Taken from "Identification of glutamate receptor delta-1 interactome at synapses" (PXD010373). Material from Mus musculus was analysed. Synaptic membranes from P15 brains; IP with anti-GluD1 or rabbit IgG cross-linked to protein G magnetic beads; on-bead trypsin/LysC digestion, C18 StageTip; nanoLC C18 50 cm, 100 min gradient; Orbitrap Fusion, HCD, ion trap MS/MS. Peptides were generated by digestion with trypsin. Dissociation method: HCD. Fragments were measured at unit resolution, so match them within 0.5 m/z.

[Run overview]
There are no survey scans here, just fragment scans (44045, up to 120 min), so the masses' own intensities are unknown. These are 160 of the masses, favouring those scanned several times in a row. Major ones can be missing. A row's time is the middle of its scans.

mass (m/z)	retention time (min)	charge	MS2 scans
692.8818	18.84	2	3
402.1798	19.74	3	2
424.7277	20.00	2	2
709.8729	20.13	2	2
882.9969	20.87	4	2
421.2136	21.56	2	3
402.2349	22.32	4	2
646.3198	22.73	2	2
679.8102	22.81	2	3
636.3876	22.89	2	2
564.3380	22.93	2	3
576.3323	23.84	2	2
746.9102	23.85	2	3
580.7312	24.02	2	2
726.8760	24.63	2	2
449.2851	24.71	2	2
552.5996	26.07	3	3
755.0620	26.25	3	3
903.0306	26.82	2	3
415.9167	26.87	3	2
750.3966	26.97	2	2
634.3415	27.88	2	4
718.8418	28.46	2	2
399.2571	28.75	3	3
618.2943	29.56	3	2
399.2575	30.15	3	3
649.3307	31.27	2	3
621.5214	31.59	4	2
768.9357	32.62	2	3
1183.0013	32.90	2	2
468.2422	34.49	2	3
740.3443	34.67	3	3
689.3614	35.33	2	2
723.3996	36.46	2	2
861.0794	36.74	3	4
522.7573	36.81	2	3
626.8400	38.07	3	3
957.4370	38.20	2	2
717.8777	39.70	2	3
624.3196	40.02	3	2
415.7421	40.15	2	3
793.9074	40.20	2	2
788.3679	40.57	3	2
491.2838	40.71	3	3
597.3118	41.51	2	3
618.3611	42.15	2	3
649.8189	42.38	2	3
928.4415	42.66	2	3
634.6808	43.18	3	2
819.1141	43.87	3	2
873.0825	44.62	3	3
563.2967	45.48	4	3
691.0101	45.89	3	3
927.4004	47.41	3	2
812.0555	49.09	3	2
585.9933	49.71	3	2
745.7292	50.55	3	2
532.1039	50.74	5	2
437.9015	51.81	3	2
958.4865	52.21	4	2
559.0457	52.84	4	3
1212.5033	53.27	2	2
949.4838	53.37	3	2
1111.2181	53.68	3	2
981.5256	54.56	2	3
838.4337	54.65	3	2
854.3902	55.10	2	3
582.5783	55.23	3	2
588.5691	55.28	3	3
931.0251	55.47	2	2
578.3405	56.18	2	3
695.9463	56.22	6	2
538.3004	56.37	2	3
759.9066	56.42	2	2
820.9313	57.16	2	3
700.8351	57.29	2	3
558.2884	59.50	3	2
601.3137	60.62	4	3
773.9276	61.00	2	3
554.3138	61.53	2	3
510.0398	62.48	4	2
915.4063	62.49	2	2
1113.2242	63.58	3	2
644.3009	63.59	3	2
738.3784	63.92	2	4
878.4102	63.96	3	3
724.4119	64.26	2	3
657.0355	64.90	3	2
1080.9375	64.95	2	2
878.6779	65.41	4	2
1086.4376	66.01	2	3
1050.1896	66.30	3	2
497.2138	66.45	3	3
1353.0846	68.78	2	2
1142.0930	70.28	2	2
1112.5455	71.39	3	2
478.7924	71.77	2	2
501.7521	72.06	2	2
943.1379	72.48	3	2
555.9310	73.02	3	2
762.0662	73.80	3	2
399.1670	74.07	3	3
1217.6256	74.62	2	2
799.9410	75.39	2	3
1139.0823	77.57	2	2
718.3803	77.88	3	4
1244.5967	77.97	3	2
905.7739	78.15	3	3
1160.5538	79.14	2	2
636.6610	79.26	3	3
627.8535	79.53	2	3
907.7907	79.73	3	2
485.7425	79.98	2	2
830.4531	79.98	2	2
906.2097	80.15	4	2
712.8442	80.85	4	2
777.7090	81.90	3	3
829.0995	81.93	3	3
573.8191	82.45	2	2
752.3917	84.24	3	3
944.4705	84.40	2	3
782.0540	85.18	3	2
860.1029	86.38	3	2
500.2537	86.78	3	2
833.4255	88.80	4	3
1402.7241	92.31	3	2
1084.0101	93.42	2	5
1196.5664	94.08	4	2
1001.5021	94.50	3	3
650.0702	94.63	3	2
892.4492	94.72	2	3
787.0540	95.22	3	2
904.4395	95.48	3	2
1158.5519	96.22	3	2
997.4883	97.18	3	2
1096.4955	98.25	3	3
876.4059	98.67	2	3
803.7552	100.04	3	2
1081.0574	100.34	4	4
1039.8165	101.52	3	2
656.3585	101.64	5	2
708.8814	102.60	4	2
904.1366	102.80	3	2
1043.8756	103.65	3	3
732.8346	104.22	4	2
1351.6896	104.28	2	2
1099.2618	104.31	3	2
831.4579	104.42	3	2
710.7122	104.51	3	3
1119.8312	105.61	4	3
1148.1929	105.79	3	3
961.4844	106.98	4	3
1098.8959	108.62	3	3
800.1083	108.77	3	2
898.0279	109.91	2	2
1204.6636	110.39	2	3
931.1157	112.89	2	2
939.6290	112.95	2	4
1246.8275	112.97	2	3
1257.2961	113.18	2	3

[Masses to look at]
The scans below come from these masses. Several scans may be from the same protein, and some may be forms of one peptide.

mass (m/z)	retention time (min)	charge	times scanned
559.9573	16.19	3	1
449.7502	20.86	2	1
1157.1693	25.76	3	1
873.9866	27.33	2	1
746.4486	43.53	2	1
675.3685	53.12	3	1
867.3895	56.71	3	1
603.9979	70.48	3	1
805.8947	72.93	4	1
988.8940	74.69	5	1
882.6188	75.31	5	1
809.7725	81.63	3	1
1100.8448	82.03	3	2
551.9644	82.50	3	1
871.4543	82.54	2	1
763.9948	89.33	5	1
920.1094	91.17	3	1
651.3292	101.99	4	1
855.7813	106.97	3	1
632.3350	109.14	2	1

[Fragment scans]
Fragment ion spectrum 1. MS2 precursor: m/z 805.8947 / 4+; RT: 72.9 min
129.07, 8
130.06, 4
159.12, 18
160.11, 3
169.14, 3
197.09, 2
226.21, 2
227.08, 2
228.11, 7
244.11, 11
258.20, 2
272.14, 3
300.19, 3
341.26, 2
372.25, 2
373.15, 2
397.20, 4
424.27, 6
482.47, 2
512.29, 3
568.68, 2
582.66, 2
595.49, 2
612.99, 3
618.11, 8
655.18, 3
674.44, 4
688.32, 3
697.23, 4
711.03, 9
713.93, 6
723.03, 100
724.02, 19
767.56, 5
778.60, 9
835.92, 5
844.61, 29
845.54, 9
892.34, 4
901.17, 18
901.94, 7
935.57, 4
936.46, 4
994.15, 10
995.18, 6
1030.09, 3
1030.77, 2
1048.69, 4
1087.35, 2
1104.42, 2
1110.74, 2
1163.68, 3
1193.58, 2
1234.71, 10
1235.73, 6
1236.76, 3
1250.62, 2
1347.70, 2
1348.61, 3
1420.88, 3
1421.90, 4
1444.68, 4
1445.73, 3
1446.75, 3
Best match: KVPVPEGLDLDAWINEPPSDSESEDEKPK
Probability correct: 99%
From: AP-3 complex subunit delta-1 (Ap3d1, O54774)
Peak annotations: 129.07 (y(1)-H2O+), 159.12 (imm(W)), 226.21 (y(2)-H2O+), 228.11 (b(2)+), 244.11 (y(2)+), 372.25 (y(3)+), 424.27 (b(4)+), 618.11 (b(12)++), 674.44 (y(12)++), 711.03 (b(13)++), 723.03 (y(13)++), 767.56 (b(14)++), 778.60 (y(14)-H2O++), 844.61 (y(15)++), 901.17 (y(16)++), 935.57 (b(9)+), 994.15 (y(17)++), 1234.71 (b(12)+), 1235.73 (b(12)+ isotope), 1250.62 (y(11)+), 1347.70 (y(12)+), 1420.88 (b(13)+), 1444.68 (y(13)+), 1445.73 (y(13)+ isotope)

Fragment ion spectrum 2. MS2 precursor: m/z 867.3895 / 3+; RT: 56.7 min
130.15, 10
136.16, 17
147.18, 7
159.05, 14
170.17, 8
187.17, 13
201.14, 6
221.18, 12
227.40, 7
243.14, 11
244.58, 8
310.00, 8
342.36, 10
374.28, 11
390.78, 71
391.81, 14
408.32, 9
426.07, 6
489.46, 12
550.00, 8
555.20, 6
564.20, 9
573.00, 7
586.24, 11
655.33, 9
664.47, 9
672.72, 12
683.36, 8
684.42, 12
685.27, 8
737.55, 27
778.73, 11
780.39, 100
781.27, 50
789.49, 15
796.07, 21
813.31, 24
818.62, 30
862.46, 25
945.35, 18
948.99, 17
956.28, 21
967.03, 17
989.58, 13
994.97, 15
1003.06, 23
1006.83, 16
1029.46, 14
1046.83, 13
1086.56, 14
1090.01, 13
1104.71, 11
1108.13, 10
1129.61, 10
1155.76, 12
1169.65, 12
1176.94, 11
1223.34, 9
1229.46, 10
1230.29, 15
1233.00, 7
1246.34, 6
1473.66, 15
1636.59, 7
Best match: WESHGESSSELDEYLAPPPDAQR
Probability correct: 99%
From: NAC-alpha domain-containing protein 1 (Nacad, Q5SWP3)
Peak annotations: 136.16 (imm(Y)), 159.05 (imm(W)), 342.36 (y(6)++), 374.28 (y(3)+), 390.78 (y(7)++), 426.07 (y(8)++), 489.46 (y(4)+), 564.20 (y(10)++), 586.24 (y(5)+), 672.72 (b(12)++), 683.36 (y(6)+), 737.55 (b(13)++), 780.39 (y(7)+), 781.27 (y(7)+ isotope), 813.31 (b(7)+), 818.62 (b(14)++), 1229.46 (b(11)+), 1473.66 (b(13)+), 1636.59 (b(14)+)

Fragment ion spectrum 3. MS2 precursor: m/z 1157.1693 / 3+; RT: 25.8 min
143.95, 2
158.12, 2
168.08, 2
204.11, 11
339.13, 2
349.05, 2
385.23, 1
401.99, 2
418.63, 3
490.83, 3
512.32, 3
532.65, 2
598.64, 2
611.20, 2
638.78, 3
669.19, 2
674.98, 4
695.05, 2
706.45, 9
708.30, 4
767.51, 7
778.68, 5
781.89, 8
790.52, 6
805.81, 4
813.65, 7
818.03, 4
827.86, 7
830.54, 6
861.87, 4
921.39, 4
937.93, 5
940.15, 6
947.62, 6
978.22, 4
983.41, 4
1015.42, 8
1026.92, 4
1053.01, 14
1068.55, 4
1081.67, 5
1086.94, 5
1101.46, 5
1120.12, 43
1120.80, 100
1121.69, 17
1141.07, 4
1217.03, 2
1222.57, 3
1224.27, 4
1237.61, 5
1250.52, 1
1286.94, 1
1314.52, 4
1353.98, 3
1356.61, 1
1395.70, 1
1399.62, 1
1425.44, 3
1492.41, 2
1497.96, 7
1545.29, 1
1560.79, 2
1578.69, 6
Best match: no reliable match

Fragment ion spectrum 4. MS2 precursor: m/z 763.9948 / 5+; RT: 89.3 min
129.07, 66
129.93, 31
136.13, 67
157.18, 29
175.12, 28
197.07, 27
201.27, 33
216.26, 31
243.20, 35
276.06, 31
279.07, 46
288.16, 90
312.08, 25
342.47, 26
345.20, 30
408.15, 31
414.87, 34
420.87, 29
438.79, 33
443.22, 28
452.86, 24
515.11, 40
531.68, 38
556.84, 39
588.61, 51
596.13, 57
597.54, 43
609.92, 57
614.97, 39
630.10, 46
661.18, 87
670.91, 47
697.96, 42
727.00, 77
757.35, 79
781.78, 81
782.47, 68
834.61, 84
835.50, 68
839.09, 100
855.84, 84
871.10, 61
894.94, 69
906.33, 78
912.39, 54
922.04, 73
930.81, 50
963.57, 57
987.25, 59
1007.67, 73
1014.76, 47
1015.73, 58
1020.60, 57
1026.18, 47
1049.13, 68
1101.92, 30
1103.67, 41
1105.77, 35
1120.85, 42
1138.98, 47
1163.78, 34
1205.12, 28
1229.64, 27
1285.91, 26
Best match: no reliable match

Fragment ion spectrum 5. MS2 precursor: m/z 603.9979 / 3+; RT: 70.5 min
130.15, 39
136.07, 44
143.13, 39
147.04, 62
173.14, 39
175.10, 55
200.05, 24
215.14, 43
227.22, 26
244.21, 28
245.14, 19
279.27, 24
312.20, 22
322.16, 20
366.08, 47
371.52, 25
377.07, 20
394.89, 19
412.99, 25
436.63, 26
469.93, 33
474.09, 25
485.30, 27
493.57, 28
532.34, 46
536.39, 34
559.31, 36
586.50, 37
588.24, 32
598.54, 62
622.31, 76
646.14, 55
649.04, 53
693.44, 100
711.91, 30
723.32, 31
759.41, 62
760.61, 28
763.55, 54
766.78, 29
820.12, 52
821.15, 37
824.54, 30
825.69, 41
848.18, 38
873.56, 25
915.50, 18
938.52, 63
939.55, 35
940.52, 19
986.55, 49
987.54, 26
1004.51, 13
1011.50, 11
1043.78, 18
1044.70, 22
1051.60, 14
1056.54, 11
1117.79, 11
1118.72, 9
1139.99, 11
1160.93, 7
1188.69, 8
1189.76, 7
Best match: FRLDNLLNMAYGVKR
Probability correct: 99%
From: a variant or close relative of ELAV-like protein 3 (Elavl3, Q60900)
Peak annotations: 136.07 (imm(Y)), 175.10 (y(1)+), 412.99 (y(7)++), 436.63 (b(7)++), 469.93 (y(8)++), 532.34 (b(4)+), 559.31 (b(9)++), 622.31 (y(5)+), 693.44 (y(6)+), 759.41 (b(6)+), 824.54 (y(7)+), 938.52 (y(8)+), 939.55 (y(8)+ isotope), 986.55 (b(8)+), 987.54 (b(8)+ isotope), 1051.60 (y(9)+), 1188.69 (b(10)+), 1189.76 (b(10)+ isotope)

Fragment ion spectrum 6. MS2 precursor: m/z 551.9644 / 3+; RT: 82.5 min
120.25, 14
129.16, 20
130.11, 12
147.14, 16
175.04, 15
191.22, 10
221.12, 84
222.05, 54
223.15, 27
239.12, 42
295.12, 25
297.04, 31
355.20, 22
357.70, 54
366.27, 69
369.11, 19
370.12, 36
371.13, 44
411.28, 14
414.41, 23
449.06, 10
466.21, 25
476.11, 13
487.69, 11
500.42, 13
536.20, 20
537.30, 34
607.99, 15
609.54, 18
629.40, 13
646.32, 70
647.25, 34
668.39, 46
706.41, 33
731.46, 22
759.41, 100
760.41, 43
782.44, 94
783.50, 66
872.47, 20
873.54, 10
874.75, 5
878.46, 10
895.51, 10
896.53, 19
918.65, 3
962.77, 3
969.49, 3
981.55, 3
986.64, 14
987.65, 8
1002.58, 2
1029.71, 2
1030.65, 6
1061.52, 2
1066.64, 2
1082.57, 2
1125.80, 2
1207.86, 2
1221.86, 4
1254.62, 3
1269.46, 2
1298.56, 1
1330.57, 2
Against scan 5, the neutral mass is about 156.10 Da lighter. The peaks in common include that scan's b(6)+ and b(8)+. Shifted by that mass: that scan's y(5)+ to 466.21 (y(4)+ here), y(6)+ to 537.30 (y(5)+ here), y(7)+ to 668.39 (y(6)+ here), y(8)+ to 782.44 (y(7)+ here), y(9)+ to 895.51 (y(8)+ here).
Best match: FRLDNLLNMAYGVK
Probability correct: 99%
From: ELAV-like protein 3 (Elavl3, Q60900) (or a close relative)
Peak annotations: 129.16 (y(1)-H2O+), 147.14 (y(1)+), 466.21 (y(4)+), 537.30 (y(5)+), 646.32 (b(5)+), 647.25 (b(5)+ isotope), 668.39 (y(6)+), 731.46 (a(6)+), 759.41 (b(6)+), 760.41 (b(6)+ isotope), 782.44 (y(7)+), 872.47 (b(7)+), 873.54 (b(7)+ isotope), 878.46 (y(8)-NH3+), 895.51 (y(8)+), 969.49 (b(8)-NH3+), 986.64 (b(8)+), 987.65 (b(8)+ isotope)

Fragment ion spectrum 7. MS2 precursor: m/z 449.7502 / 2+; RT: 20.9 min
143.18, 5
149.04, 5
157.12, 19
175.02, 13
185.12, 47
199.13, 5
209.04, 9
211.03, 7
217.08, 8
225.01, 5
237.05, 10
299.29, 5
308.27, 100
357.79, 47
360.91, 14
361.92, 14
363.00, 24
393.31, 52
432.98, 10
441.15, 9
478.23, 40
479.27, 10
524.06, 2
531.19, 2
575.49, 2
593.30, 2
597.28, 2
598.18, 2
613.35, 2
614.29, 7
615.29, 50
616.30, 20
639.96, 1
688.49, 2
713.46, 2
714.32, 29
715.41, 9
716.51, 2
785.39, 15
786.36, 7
Best match: LAHASIMR
Probability correct: 90%
From: Protein OSCP1 (Oscp1, Q8BHW2)
Peak annotations: 157.12 (a(2)+ or y(1)-H2O+), 175.02 (y(1)+), 185.12 (b(2)+), 357.79 (y(6)++), 393.31 (y(7)++ or b(4)+), 593.30 (b(6)+), 714.32 (y(6)+), 715.41 (y(6)+ isotope), 785.39 (y(7)+), 786.36 (y(7)+ isotope)

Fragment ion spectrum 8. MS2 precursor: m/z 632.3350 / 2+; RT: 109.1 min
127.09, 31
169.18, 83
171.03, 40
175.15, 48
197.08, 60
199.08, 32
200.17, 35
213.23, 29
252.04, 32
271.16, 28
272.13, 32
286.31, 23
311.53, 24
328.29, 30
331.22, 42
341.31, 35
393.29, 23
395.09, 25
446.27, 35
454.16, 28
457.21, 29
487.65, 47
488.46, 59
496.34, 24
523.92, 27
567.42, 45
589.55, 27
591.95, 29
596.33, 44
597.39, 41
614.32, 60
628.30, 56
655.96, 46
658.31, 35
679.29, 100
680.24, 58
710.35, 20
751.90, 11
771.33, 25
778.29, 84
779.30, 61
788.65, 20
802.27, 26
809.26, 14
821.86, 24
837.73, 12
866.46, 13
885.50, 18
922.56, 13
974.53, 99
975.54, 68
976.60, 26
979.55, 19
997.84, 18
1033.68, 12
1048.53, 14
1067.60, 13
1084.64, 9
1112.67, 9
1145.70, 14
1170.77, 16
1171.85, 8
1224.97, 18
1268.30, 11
Best match: not identified

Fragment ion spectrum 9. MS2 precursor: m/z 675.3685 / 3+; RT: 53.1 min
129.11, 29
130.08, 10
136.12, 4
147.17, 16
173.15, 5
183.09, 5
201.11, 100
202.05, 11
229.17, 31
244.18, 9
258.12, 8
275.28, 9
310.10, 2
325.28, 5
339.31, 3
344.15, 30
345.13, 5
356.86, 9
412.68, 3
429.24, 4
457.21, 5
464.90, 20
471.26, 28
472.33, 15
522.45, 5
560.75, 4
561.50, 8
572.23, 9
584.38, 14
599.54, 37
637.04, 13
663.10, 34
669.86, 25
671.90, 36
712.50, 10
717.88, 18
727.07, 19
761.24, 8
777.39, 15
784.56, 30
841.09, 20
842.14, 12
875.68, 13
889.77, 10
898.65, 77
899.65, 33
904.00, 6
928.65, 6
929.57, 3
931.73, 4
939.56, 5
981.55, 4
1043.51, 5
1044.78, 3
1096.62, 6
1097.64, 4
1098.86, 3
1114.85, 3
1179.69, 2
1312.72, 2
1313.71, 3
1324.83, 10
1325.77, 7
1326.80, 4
Best match: DIDLDKPLADSEKLPVQK
Probability correct: 99%
From: AP-3 complex subunit delta-1 (Ap3d1, O54774)
Peak annotations: 129.11 (y(1)-H2O+), 147.17 (y(1)+), 201.11 (a(2)+), 229.17 (b(2)+), 258.12 (y(2)-NH3+), 275.28 (y(2)+), 344.15 (b(3)+), 356.86 (y(6)++), 429.24 (a(4)+), 457.21 (b(4)+), 464.90 (y(8)++), 471.26 (y(4)+), 522.45 (y(9)++), 572.23 (b(5)+), 584.38 (y(5)+), 599.54 (y(16)+++), 637.04 (y(17)+++), 663.10 (y(12)++), 712.50 (y(6)+), 717.88 (y(13)-H2O++), 727.07 (y(13)++), 777.39 (b(14)++), 784.56 (y(14)++), 841.09 (y(15)++), 875.68 (b(16)++), 898.65 (y(16)++), 928.65 (y(8)+), 929.57 (y(8)+ isotope), 939.56 (b(17)++), 981.55 (b(9)+), 1043.51 (y(9)+), 1312.72 (b(12)+), 1324.83 (y(12)+), 1325.77 (y(12)+ isotope)

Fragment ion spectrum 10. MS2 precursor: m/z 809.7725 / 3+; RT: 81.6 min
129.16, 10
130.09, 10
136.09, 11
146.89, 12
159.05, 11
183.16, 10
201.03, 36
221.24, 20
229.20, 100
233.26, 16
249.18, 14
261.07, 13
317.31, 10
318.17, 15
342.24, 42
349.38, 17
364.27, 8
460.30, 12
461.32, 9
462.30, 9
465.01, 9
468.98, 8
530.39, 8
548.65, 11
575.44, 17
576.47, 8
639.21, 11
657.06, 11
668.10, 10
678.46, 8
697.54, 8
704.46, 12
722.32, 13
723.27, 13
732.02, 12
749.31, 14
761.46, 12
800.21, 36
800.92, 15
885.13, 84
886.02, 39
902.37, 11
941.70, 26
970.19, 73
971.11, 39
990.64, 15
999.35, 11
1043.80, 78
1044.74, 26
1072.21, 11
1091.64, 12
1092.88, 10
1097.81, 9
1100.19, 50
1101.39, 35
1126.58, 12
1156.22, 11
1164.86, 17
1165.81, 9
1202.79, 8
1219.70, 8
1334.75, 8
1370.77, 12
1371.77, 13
Best match: VELFGLGITYDQASTKELITTK
Probability correct: 99%
From: Microtubule-associated protein 2 (Map2, P20357)
Peak annotations: 129.16 (y(1)-H2O+), 130.09 (y(1)-NH3+), 136.09 (imm(Y)), 201.03 (a(2)+), 229.20 (b(2)+), 342.24 (b(3)+), 349.38 (y(3)+), 575.44 (y(5)+), 576.47 (y(5)+ isotope), 668.10 (y(12)++), 704.46 (y(6)+), 749.31 (y(13)++), 800.21 (y(14)++), 885.13 (y(16)++), 941.70 (y(17)++), 970.19 (y(18)++), 1043.80 (y(19)++), 1091.64 (y(10)+), 1100.19 (y(20)++), 1164.86 (y(21)++), 1202.79 (y(11)-NH3+), 1219.70 (y(11)+), 1334.75 (y(12)+)

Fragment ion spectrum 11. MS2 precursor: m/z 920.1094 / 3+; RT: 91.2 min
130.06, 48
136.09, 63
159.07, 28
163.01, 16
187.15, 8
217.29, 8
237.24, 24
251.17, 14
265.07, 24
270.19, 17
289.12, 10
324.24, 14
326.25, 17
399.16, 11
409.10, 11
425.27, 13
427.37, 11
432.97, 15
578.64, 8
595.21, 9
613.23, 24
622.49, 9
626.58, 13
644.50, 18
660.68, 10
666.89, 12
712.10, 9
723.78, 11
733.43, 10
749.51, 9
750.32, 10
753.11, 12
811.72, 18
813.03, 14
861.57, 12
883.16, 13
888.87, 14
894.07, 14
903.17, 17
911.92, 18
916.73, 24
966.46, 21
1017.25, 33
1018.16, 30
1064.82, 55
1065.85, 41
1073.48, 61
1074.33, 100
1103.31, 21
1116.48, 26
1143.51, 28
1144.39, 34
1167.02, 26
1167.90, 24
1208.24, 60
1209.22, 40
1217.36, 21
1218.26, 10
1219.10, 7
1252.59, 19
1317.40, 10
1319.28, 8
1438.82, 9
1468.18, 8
Best match: WHTQDLSFLSSSADRTVTLWTYSG
Probability correct: 90%
From: WD repeat-containing protein 47 (Wdr47, Q8CGF6)
Peak annotations: 136.09 (imm(Y)), 159.07 (imm(W)), 163.01 (y(2)+), 324.24 (b(2)+), 326.25 (y(3)+), 409.10 (y(4)-H2O+), 425.27 (b(3)+), 427.37 (y(4)+), 595.21 (y(5)-H2O+), 613.23 (y(5)+), 916.73 (b(16)++), 966.46 (b(17)++), 1017.25 (b(18)++), 1064.82 (b(19)-H2O++), 1073.48 (b(19)++), 1208.24 (b(21)-H2O++), 1217.36 (b(21)++)

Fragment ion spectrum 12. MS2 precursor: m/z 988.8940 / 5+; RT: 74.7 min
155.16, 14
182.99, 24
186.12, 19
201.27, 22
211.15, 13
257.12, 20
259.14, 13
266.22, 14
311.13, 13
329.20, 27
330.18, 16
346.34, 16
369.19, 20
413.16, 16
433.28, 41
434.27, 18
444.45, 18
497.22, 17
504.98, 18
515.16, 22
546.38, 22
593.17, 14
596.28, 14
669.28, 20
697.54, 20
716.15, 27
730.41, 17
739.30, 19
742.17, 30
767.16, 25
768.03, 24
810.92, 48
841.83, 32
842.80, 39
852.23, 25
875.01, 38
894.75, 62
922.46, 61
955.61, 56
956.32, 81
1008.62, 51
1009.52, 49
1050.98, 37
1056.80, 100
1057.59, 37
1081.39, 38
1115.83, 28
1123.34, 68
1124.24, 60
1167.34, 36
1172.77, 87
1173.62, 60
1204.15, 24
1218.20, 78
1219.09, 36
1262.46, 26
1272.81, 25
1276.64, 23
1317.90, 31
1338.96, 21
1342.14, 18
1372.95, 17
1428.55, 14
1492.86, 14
Best match: no peptide assigned

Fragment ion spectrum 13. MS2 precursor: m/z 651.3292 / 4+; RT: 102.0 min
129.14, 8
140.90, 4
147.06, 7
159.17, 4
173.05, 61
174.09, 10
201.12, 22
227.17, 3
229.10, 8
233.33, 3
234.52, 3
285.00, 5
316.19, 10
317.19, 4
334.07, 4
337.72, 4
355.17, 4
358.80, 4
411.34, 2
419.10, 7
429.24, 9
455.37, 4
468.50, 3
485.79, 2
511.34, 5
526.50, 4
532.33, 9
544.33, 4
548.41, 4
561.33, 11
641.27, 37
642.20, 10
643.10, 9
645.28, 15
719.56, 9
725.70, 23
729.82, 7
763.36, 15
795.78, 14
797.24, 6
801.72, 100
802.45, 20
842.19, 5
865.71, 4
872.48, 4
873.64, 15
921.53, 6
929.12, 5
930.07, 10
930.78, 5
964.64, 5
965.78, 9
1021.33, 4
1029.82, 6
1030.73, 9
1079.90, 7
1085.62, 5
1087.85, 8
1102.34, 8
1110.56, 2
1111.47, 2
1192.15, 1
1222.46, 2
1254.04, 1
Best match: SLDLDSIIAEVKAQYEDIAQKSK + a calcium ion in place of two protons (+37.947 Da) (site open)
Probability correct: 90%
From: Keratin, type II cytoskeletal 1 (KRT1, P04264, Homo sapiens) (or a close relative), a common contaminant
Peak annotations: 129.14 (y(1)-H2O+), 147.06 (y(1)+), 173.05 (a(2)+), 201.12 (b(2)+), 316.19 (b(3)+), 337.72 (y(6)++), 411.34 (b(4)-H2O+), 429.24 (b(4)+), 561.33 (y(5)+), 641.27 (y(11)++), 719.56 (y(19)-H2O+++), 725.70 (y(19)+++), 763.36 (y(20)+++), 801.72 (y(21)+++), 873.64 (y(15)++), 930.07 (y(16)++), 1087.85 (y(19)++)

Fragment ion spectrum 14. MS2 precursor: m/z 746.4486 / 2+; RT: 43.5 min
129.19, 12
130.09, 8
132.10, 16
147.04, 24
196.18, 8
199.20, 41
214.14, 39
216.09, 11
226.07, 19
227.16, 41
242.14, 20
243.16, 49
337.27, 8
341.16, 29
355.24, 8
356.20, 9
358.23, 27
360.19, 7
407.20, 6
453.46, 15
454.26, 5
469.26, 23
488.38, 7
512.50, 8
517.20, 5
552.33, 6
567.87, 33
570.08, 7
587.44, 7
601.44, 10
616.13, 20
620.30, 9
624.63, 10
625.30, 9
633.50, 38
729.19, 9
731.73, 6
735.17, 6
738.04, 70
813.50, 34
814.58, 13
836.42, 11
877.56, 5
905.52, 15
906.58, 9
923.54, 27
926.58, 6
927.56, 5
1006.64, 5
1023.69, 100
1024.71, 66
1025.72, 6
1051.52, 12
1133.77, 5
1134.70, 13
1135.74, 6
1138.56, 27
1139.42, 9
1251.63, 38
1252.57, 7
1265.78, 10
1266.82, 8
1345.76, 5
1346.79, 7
Best match: LINQPLPDLKNVK
Probability correct: 99%
From: Microtubule-associated protein 2 (Map2, P20357)
Peak annotations: 129.19 (y(1)-H2O+), 147.04 (y(1)+), 199.20 (a(2)+), 227.16 (b(2)+), 341.16 (b(3)+), 360.19 (y(3)+), 407.20 (y(7)++), 469.26 (b(4)+), 488.38 (y(4)+), 512.50 (y(9)++), 601.44 (y(5)+), 633.50 (y(11)++), 813.50 (y(7)+), 814.58 (y(7)+ isotope), 926.58 (y(8)+), 1006.64 (y(9)-NH3+), 1023.69 (y(9)+), 1024.71 (y(9)+ isotope), 1133.77 (y(10)-H2O+), 1134.70 (y(10)-NH3+), 1135.74 (y(10)-NH3+ isotope), 1265.78 (y(11)+), 1266.82 (y(11)+ isotope), 1345.76 (b(12)+)

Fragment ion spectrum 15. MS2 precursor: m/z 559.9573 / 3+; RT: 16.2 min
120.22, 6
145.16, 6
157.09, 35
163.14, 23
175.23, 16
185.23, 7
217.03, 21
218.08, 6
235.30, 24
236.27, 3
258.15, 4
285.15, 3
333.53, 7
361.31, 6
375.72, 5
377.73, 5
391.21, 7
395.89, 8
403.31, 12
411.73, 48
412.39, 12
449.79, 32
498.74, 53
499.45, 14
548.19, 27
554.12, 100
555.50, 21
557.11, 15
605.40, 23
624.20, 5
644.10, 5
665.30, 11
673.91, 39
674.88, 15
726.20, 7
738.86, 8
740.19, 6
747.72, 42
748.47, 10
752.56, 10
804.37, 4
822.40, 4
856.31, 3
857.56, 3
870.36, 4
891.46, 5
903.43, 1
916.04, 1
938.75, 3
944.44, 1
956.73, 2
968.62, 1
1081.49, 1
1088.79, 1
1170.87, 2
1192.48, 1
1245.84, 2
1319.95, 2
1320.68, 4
Best match: AIFHEEEPRHTRR
Probability correct: 99%
From: AP-3 complex subunit delta-1 (Ap3d1, O54774)
Peak annotations: 120.22 (imm(F)), 157.09 (a(2)+ or y(1)-H2O+), 175.23 (y(1)+), 185.23 (b(2)+), 217.03 (y(3)++), 235.30 (b(4)++), 285.15 (y(4)++), 411.73 (y(6)++), 449.79 (y(10)+++), 498.74 (y(11)+++), 554.12 (parent-H2O+++), 555.50 (b(9)++), 605.40 (y(9)++), 673.91 (y(10)++), 738.86 (y(11)-NH3++ or y(11)-H2O++), 747.72 (y(11)++), 752.56 (b(12)++), 822.40 (y(6)+), 856.31 (b(7)+)

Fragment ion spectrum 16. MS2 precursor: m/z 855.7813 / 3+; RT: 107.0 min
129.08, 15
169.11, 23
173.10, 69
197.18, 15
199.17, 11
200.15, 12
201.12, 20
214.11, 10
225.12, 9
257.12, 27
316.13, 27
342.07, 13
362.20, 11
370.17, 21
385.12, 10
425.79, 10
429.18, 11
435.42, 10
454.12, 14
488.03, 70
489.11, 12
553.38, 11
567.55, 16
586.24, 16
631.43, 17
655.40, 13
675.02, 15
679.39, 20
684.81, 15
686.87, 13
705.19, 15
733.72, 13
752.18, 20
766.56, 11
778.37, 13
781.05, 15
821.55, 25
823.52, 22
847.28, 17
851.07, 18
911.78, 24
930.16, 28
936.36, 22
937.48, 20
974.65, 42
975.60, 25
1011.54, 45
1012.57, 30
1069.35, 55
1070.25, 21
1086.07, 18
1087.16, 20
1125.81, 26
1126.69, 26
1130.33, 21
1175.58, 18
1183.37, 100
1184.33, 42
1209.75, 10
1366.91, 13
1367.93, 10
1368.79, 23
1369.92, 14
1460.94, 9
Compared with scan 13, the neutral mass is about 36.97 Da lighter. Recurring here: that scan's b(2)+, b(3)+ and b(4)+. Shifted by that mass, divided by the ion's charge: that scan's y(16)++ to 911.78, y(19)++ to 1069.35.
Best match: SLDLDSIIAEVKAQYEDIAQ[Deamidated]KSK
Probability correct: 70%
Close rivals: SLDLDSIIAEVKAQ[Deamidated]YEDIAQKSK 10%
From: Keratin, type II cytoskeletal 1 (KRT1, P04264, Homo sapiens) (or a close relative), a common contaminant
Peak annotations (best match): 129.08 (y(1)-H2O+), 173.10 (a(2)+), 201.12 (b(2)+), 316.13 (b(3)+), 362.20 (y(3)+), 429.18 (b(4)+), 631.43 (b(6)+), 778.37 (b(21)+++), 911.78 (y(16)++), 1011.54 (y(18)++), 1069.35 (y(19)++), 1125.81 (y(20)++), 1183.37 (y(21)++)

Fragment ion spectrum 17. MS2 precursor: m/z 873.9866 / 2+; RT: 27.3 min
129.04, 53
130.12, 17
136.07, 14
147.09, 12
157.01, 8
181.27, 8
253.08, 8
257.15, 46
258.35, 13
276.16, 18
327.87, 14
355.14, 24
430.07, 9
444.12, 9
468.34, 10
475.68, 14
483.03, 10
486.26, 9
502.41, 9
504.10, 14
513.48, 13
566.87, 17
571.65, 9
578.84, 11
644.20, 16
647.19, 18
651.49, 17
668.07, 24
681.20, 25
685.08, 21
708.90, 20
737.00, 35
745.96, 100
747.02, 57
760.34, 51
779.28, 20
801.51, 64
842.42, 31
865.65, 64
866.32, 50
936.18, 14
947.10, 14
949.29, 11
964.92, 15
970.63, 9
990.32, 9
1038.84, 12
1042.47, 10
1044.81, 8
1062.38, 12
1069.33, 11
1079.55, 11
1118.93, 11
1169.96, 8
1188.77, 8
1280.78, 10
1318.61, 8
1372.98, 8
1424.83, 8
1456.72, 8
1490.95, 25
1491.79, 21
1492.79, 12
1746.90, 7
Best match: KKPNYELLEKEVEK
Probability correct: 99%
From: Cyclin-L1 (Ccnl1, Q52KE7)
Peak annotations: 129.04 (y(1)-H2O+), 136.07 (imm(Y)), 147.09 (y(1)+), 257.15 (b(2)+), 276.16 (y(2)+), 468.34 (b(4)+), 486.26 (y(4)-H2O+), 504.10 (y(4)+), 745.96 (y(12)++), 760.34 (b(6)+), 970.63 (y(8)-NH3+), 1372.98 (b(11)+), 1490.95 (y(12)+), 1491.79 (y(12)+ isotope)

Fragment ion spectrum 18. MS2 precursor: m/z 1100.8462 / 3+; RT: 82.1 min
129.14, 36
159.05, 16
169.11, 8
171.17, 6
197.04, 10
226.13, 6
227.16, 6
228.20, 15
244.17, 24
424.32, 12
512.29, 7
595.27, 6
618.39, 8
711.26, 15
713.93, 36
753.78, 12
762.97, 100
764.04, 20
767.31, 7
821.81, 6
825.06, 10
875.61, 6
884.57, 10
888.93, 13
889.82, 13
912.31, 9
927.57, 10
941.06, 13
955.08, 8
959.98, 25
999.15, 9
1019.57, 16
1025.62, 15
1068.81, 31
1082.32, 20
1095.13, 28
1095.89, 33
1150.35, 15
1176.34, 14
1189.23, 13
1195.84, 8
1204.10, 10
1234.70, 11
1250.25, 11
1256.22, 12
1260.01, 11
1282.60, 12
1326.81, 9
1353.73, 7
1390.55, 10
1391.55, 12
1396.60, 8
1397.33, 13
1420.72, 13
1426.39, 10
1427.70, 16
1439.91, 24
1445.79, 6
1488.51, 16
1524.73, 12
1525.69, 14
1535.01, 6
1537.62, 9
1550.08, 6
Best match: unassigned

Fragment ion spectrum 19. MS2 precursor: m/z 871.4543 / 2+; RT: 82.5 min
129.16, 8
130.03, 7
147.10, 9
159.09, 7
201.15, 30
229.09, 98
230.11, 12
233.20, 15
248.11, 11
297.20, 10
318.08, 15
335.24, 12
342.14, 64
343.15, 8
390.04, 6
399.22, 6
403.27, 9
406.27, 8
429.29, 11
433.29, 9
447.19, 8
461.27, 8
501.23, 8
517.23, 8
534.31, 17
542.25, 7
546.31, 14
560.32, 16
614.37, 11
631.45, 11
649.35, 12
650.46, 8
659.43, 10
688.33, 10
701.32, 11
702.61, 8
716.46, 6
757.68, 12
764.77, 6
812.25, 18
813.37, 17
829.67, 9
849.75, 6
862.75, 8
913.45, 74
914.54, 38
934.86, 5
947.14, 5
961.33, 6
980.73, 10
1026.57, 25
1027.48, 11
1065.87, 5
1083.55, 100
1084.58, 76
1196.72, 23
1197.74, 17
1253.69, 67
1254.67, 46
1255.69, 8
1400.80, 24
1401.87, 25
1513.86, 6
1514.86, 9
Relative to scan 10, this peptide measures about 685.40 Da lighter. The peaks in common include that scan's b(2)+ and b(3)+. Moved by the same mass, divided by the ion's charge: scan 10's y(10)+ to 406.27 (y(4)+ here), y(11)+ to 534.31 (y(5)+ here), y(12)+ to 649.35 (y(6)+ here), y(16)++ to 542.25 (y(10)++ here), y(20)++ to 757.68 (y(14)++ here).
Best match: VELFGLGITYDQASTK
Probability correct: 99%
From: Microtubule-associated protein 2 (Map2, P20357)
Peak annotations: 129.16 (y(1)-H2O+), 147.10 (y(1)+), 201.15 (a(2)+), 229.09 (b(2)+), 248.11 (y(2)+), 335.24 (y(3)+), 342.14 (b(3)+), 406.27 (y(4)+), 461.27 (a(4)+), 517.23 (y(5)-NH3+), 534.31 (y(5)+), 542.25 (y(10)++), 546.31 (b(5)+), 631.45 (a(6)+), 649.35 (y(6)+), 659.43 (b(6)+), 688.33 (a(7)+), 716.46 (b(7)+), 757.68 (y(14)++), 913.45 (y(8)+), 914.54 (y(8)+ isotope), 1026.57 (y(9)+), 1027.48 (y(9)+ isotope), 1083.55 (y(10)+), 1084.58 (y(10)+ isotope), 1196.72 (y(11)+), 1197.74 (y(11)+ isotope), 1253.69 (y(12)+), 1254.67 (y(12)+ isotope), 1400.80 (y(13)+), 1401.87 (y(13)+ isotope), 1513.86 (y(14)+)

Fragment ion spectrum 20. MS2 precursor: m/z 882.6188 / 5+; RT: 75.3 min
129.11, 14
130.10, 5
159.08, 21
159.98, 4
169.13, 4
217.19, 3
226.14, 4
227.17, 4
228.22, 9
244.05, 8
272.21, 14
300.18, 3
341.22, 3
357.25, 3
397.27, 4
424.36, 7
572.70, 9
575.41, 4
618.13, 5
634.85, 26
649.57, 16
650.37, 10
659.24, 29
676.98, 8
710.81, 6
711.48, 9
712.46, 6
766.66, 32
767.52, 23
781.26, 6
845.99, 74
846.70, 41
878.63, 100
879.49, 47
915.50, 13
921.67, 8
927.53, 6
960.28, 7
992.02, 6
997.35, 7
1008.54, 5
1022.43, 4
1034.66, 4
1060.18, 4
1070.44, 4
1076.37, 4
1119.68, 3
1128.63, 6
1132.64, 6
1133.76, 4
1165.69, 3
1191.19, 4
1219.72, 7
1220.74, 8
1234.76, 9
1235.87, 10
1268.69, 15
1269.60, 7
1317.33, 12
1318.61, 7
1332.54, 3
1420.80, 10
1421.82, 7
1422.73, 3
Best match: KVPVPEGLDLDAWINEPPSDSES[Phospho]EDEKPKAIFHEEEPR
Probability correct: 35%
Close rivals: KVPVPEGLDLDAWINEPPSDS[Phospho]ESEDEKPKAIFHEEEPR 30%; KVPVPEGLDLDAWINEPPS[Phospho]DSESEDEKPKAIFHEEEPR 15%
From: AP-3 complex subunit delta-1 (Ap3d1, O54774)
Peak annotations (best match): 159.08 (imm(W)), 228.22 (b(2)+), 272.21 (y(2)+), 424.36 (b(4)+), 659.24 (y(5)+), 676.98 (y(11)++), 845.99 (y(21)+++ or y(22)-H3PO4+++), 878.63 (y(22)+++), 915.50 (y(23)-H2O+++), 921.67 (y(23)+++), 927.53 (y(15)++), 1219.72 (y(21)-H3PO4++), 1234.76 (b(12)+), 1268.69 (y(21)++), 1317.33 (y(22)++), 1420.80 (b(13)+), 1421.82 (b(13)+ isotope)

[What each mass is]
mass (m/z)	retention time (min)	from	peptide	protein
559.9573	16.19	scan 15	AIFHEEEPRHTRR	Ap3d1
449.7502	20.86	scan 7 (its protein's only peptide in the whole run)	LAHASIMR	Oscp1 (rests on one peptide)
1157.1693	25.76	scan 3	unlabelled	-
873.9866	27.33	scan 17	KKPNYELLEKEVEK	Ccnl1
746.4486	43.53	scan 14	LINQPLPDLKNVK	Map2
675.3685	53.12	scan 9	DIDLDKPLADSEKLPVQK	Ap3d1
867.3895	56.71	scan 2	WESHGESSSELDEYLAPPPDAQR	Nacad
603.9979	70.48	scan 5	FRLDNLLNMAYGVKR	a variant or close relative of Elavl3
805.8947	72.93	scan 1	KVPVPEGLDLDAWINEPPSDSESEDEKPK	Ap3d1
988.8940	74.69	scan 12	unlabelled	-
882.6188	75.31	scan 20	KVPVPEGLDLDAWINEPPSDSES[Phospho]EDEKPKAIFHEEEPR (site uncertain)	Ap3d1
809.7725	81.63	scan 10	VELFGLGITYDQASTKELITTK	Map2
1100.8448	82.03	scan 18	unlabelled	-
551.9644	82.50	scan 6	FRLDNLLNMAYGVK	Elavl3 (or a close relative)
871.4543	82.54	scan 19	VELFGLGITYDQASTK	Map2
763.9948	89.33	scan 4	unlabelled	-
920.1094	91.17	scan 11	WHTQDLSFLSSSADRTVTLWTYSG	Wdr47
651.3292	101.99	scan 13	SLDLDSIIAEVKAQYEDIAQKSK and a calcium ion in place of two protons (+37.947 Da), position not fixed by the fragments	KRT1 of Homo sapiens (or a close relative), a contaminant
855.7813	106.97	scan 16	SLDLDSIIAEVKAQYEDIAQ[Deamidated]KSK (site uncertain)	KRT1 of Homo sapiens (or a close relative), a contaminant
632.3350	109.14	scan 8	unlabelled	-

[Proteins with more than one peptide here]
- Scans 1, 9, 15 and 20: 4 peptides of AP-3 complex subunit delta-1 (Ap3d1, O54774). These scans cover residues 614-655 and 799-816 of its 1199 residues.
- Scans 5 and 6: 2 peptides of ELAV-like protein 3 (Elavl3, Q60900) or of its close relatives.
- Scans 10, 14 and 19: 3 peptides of Microtubule-associated protein 2 (Map2, P20357). These scans cover residues 989-1010 and 1663-1675 of its 1828 residues.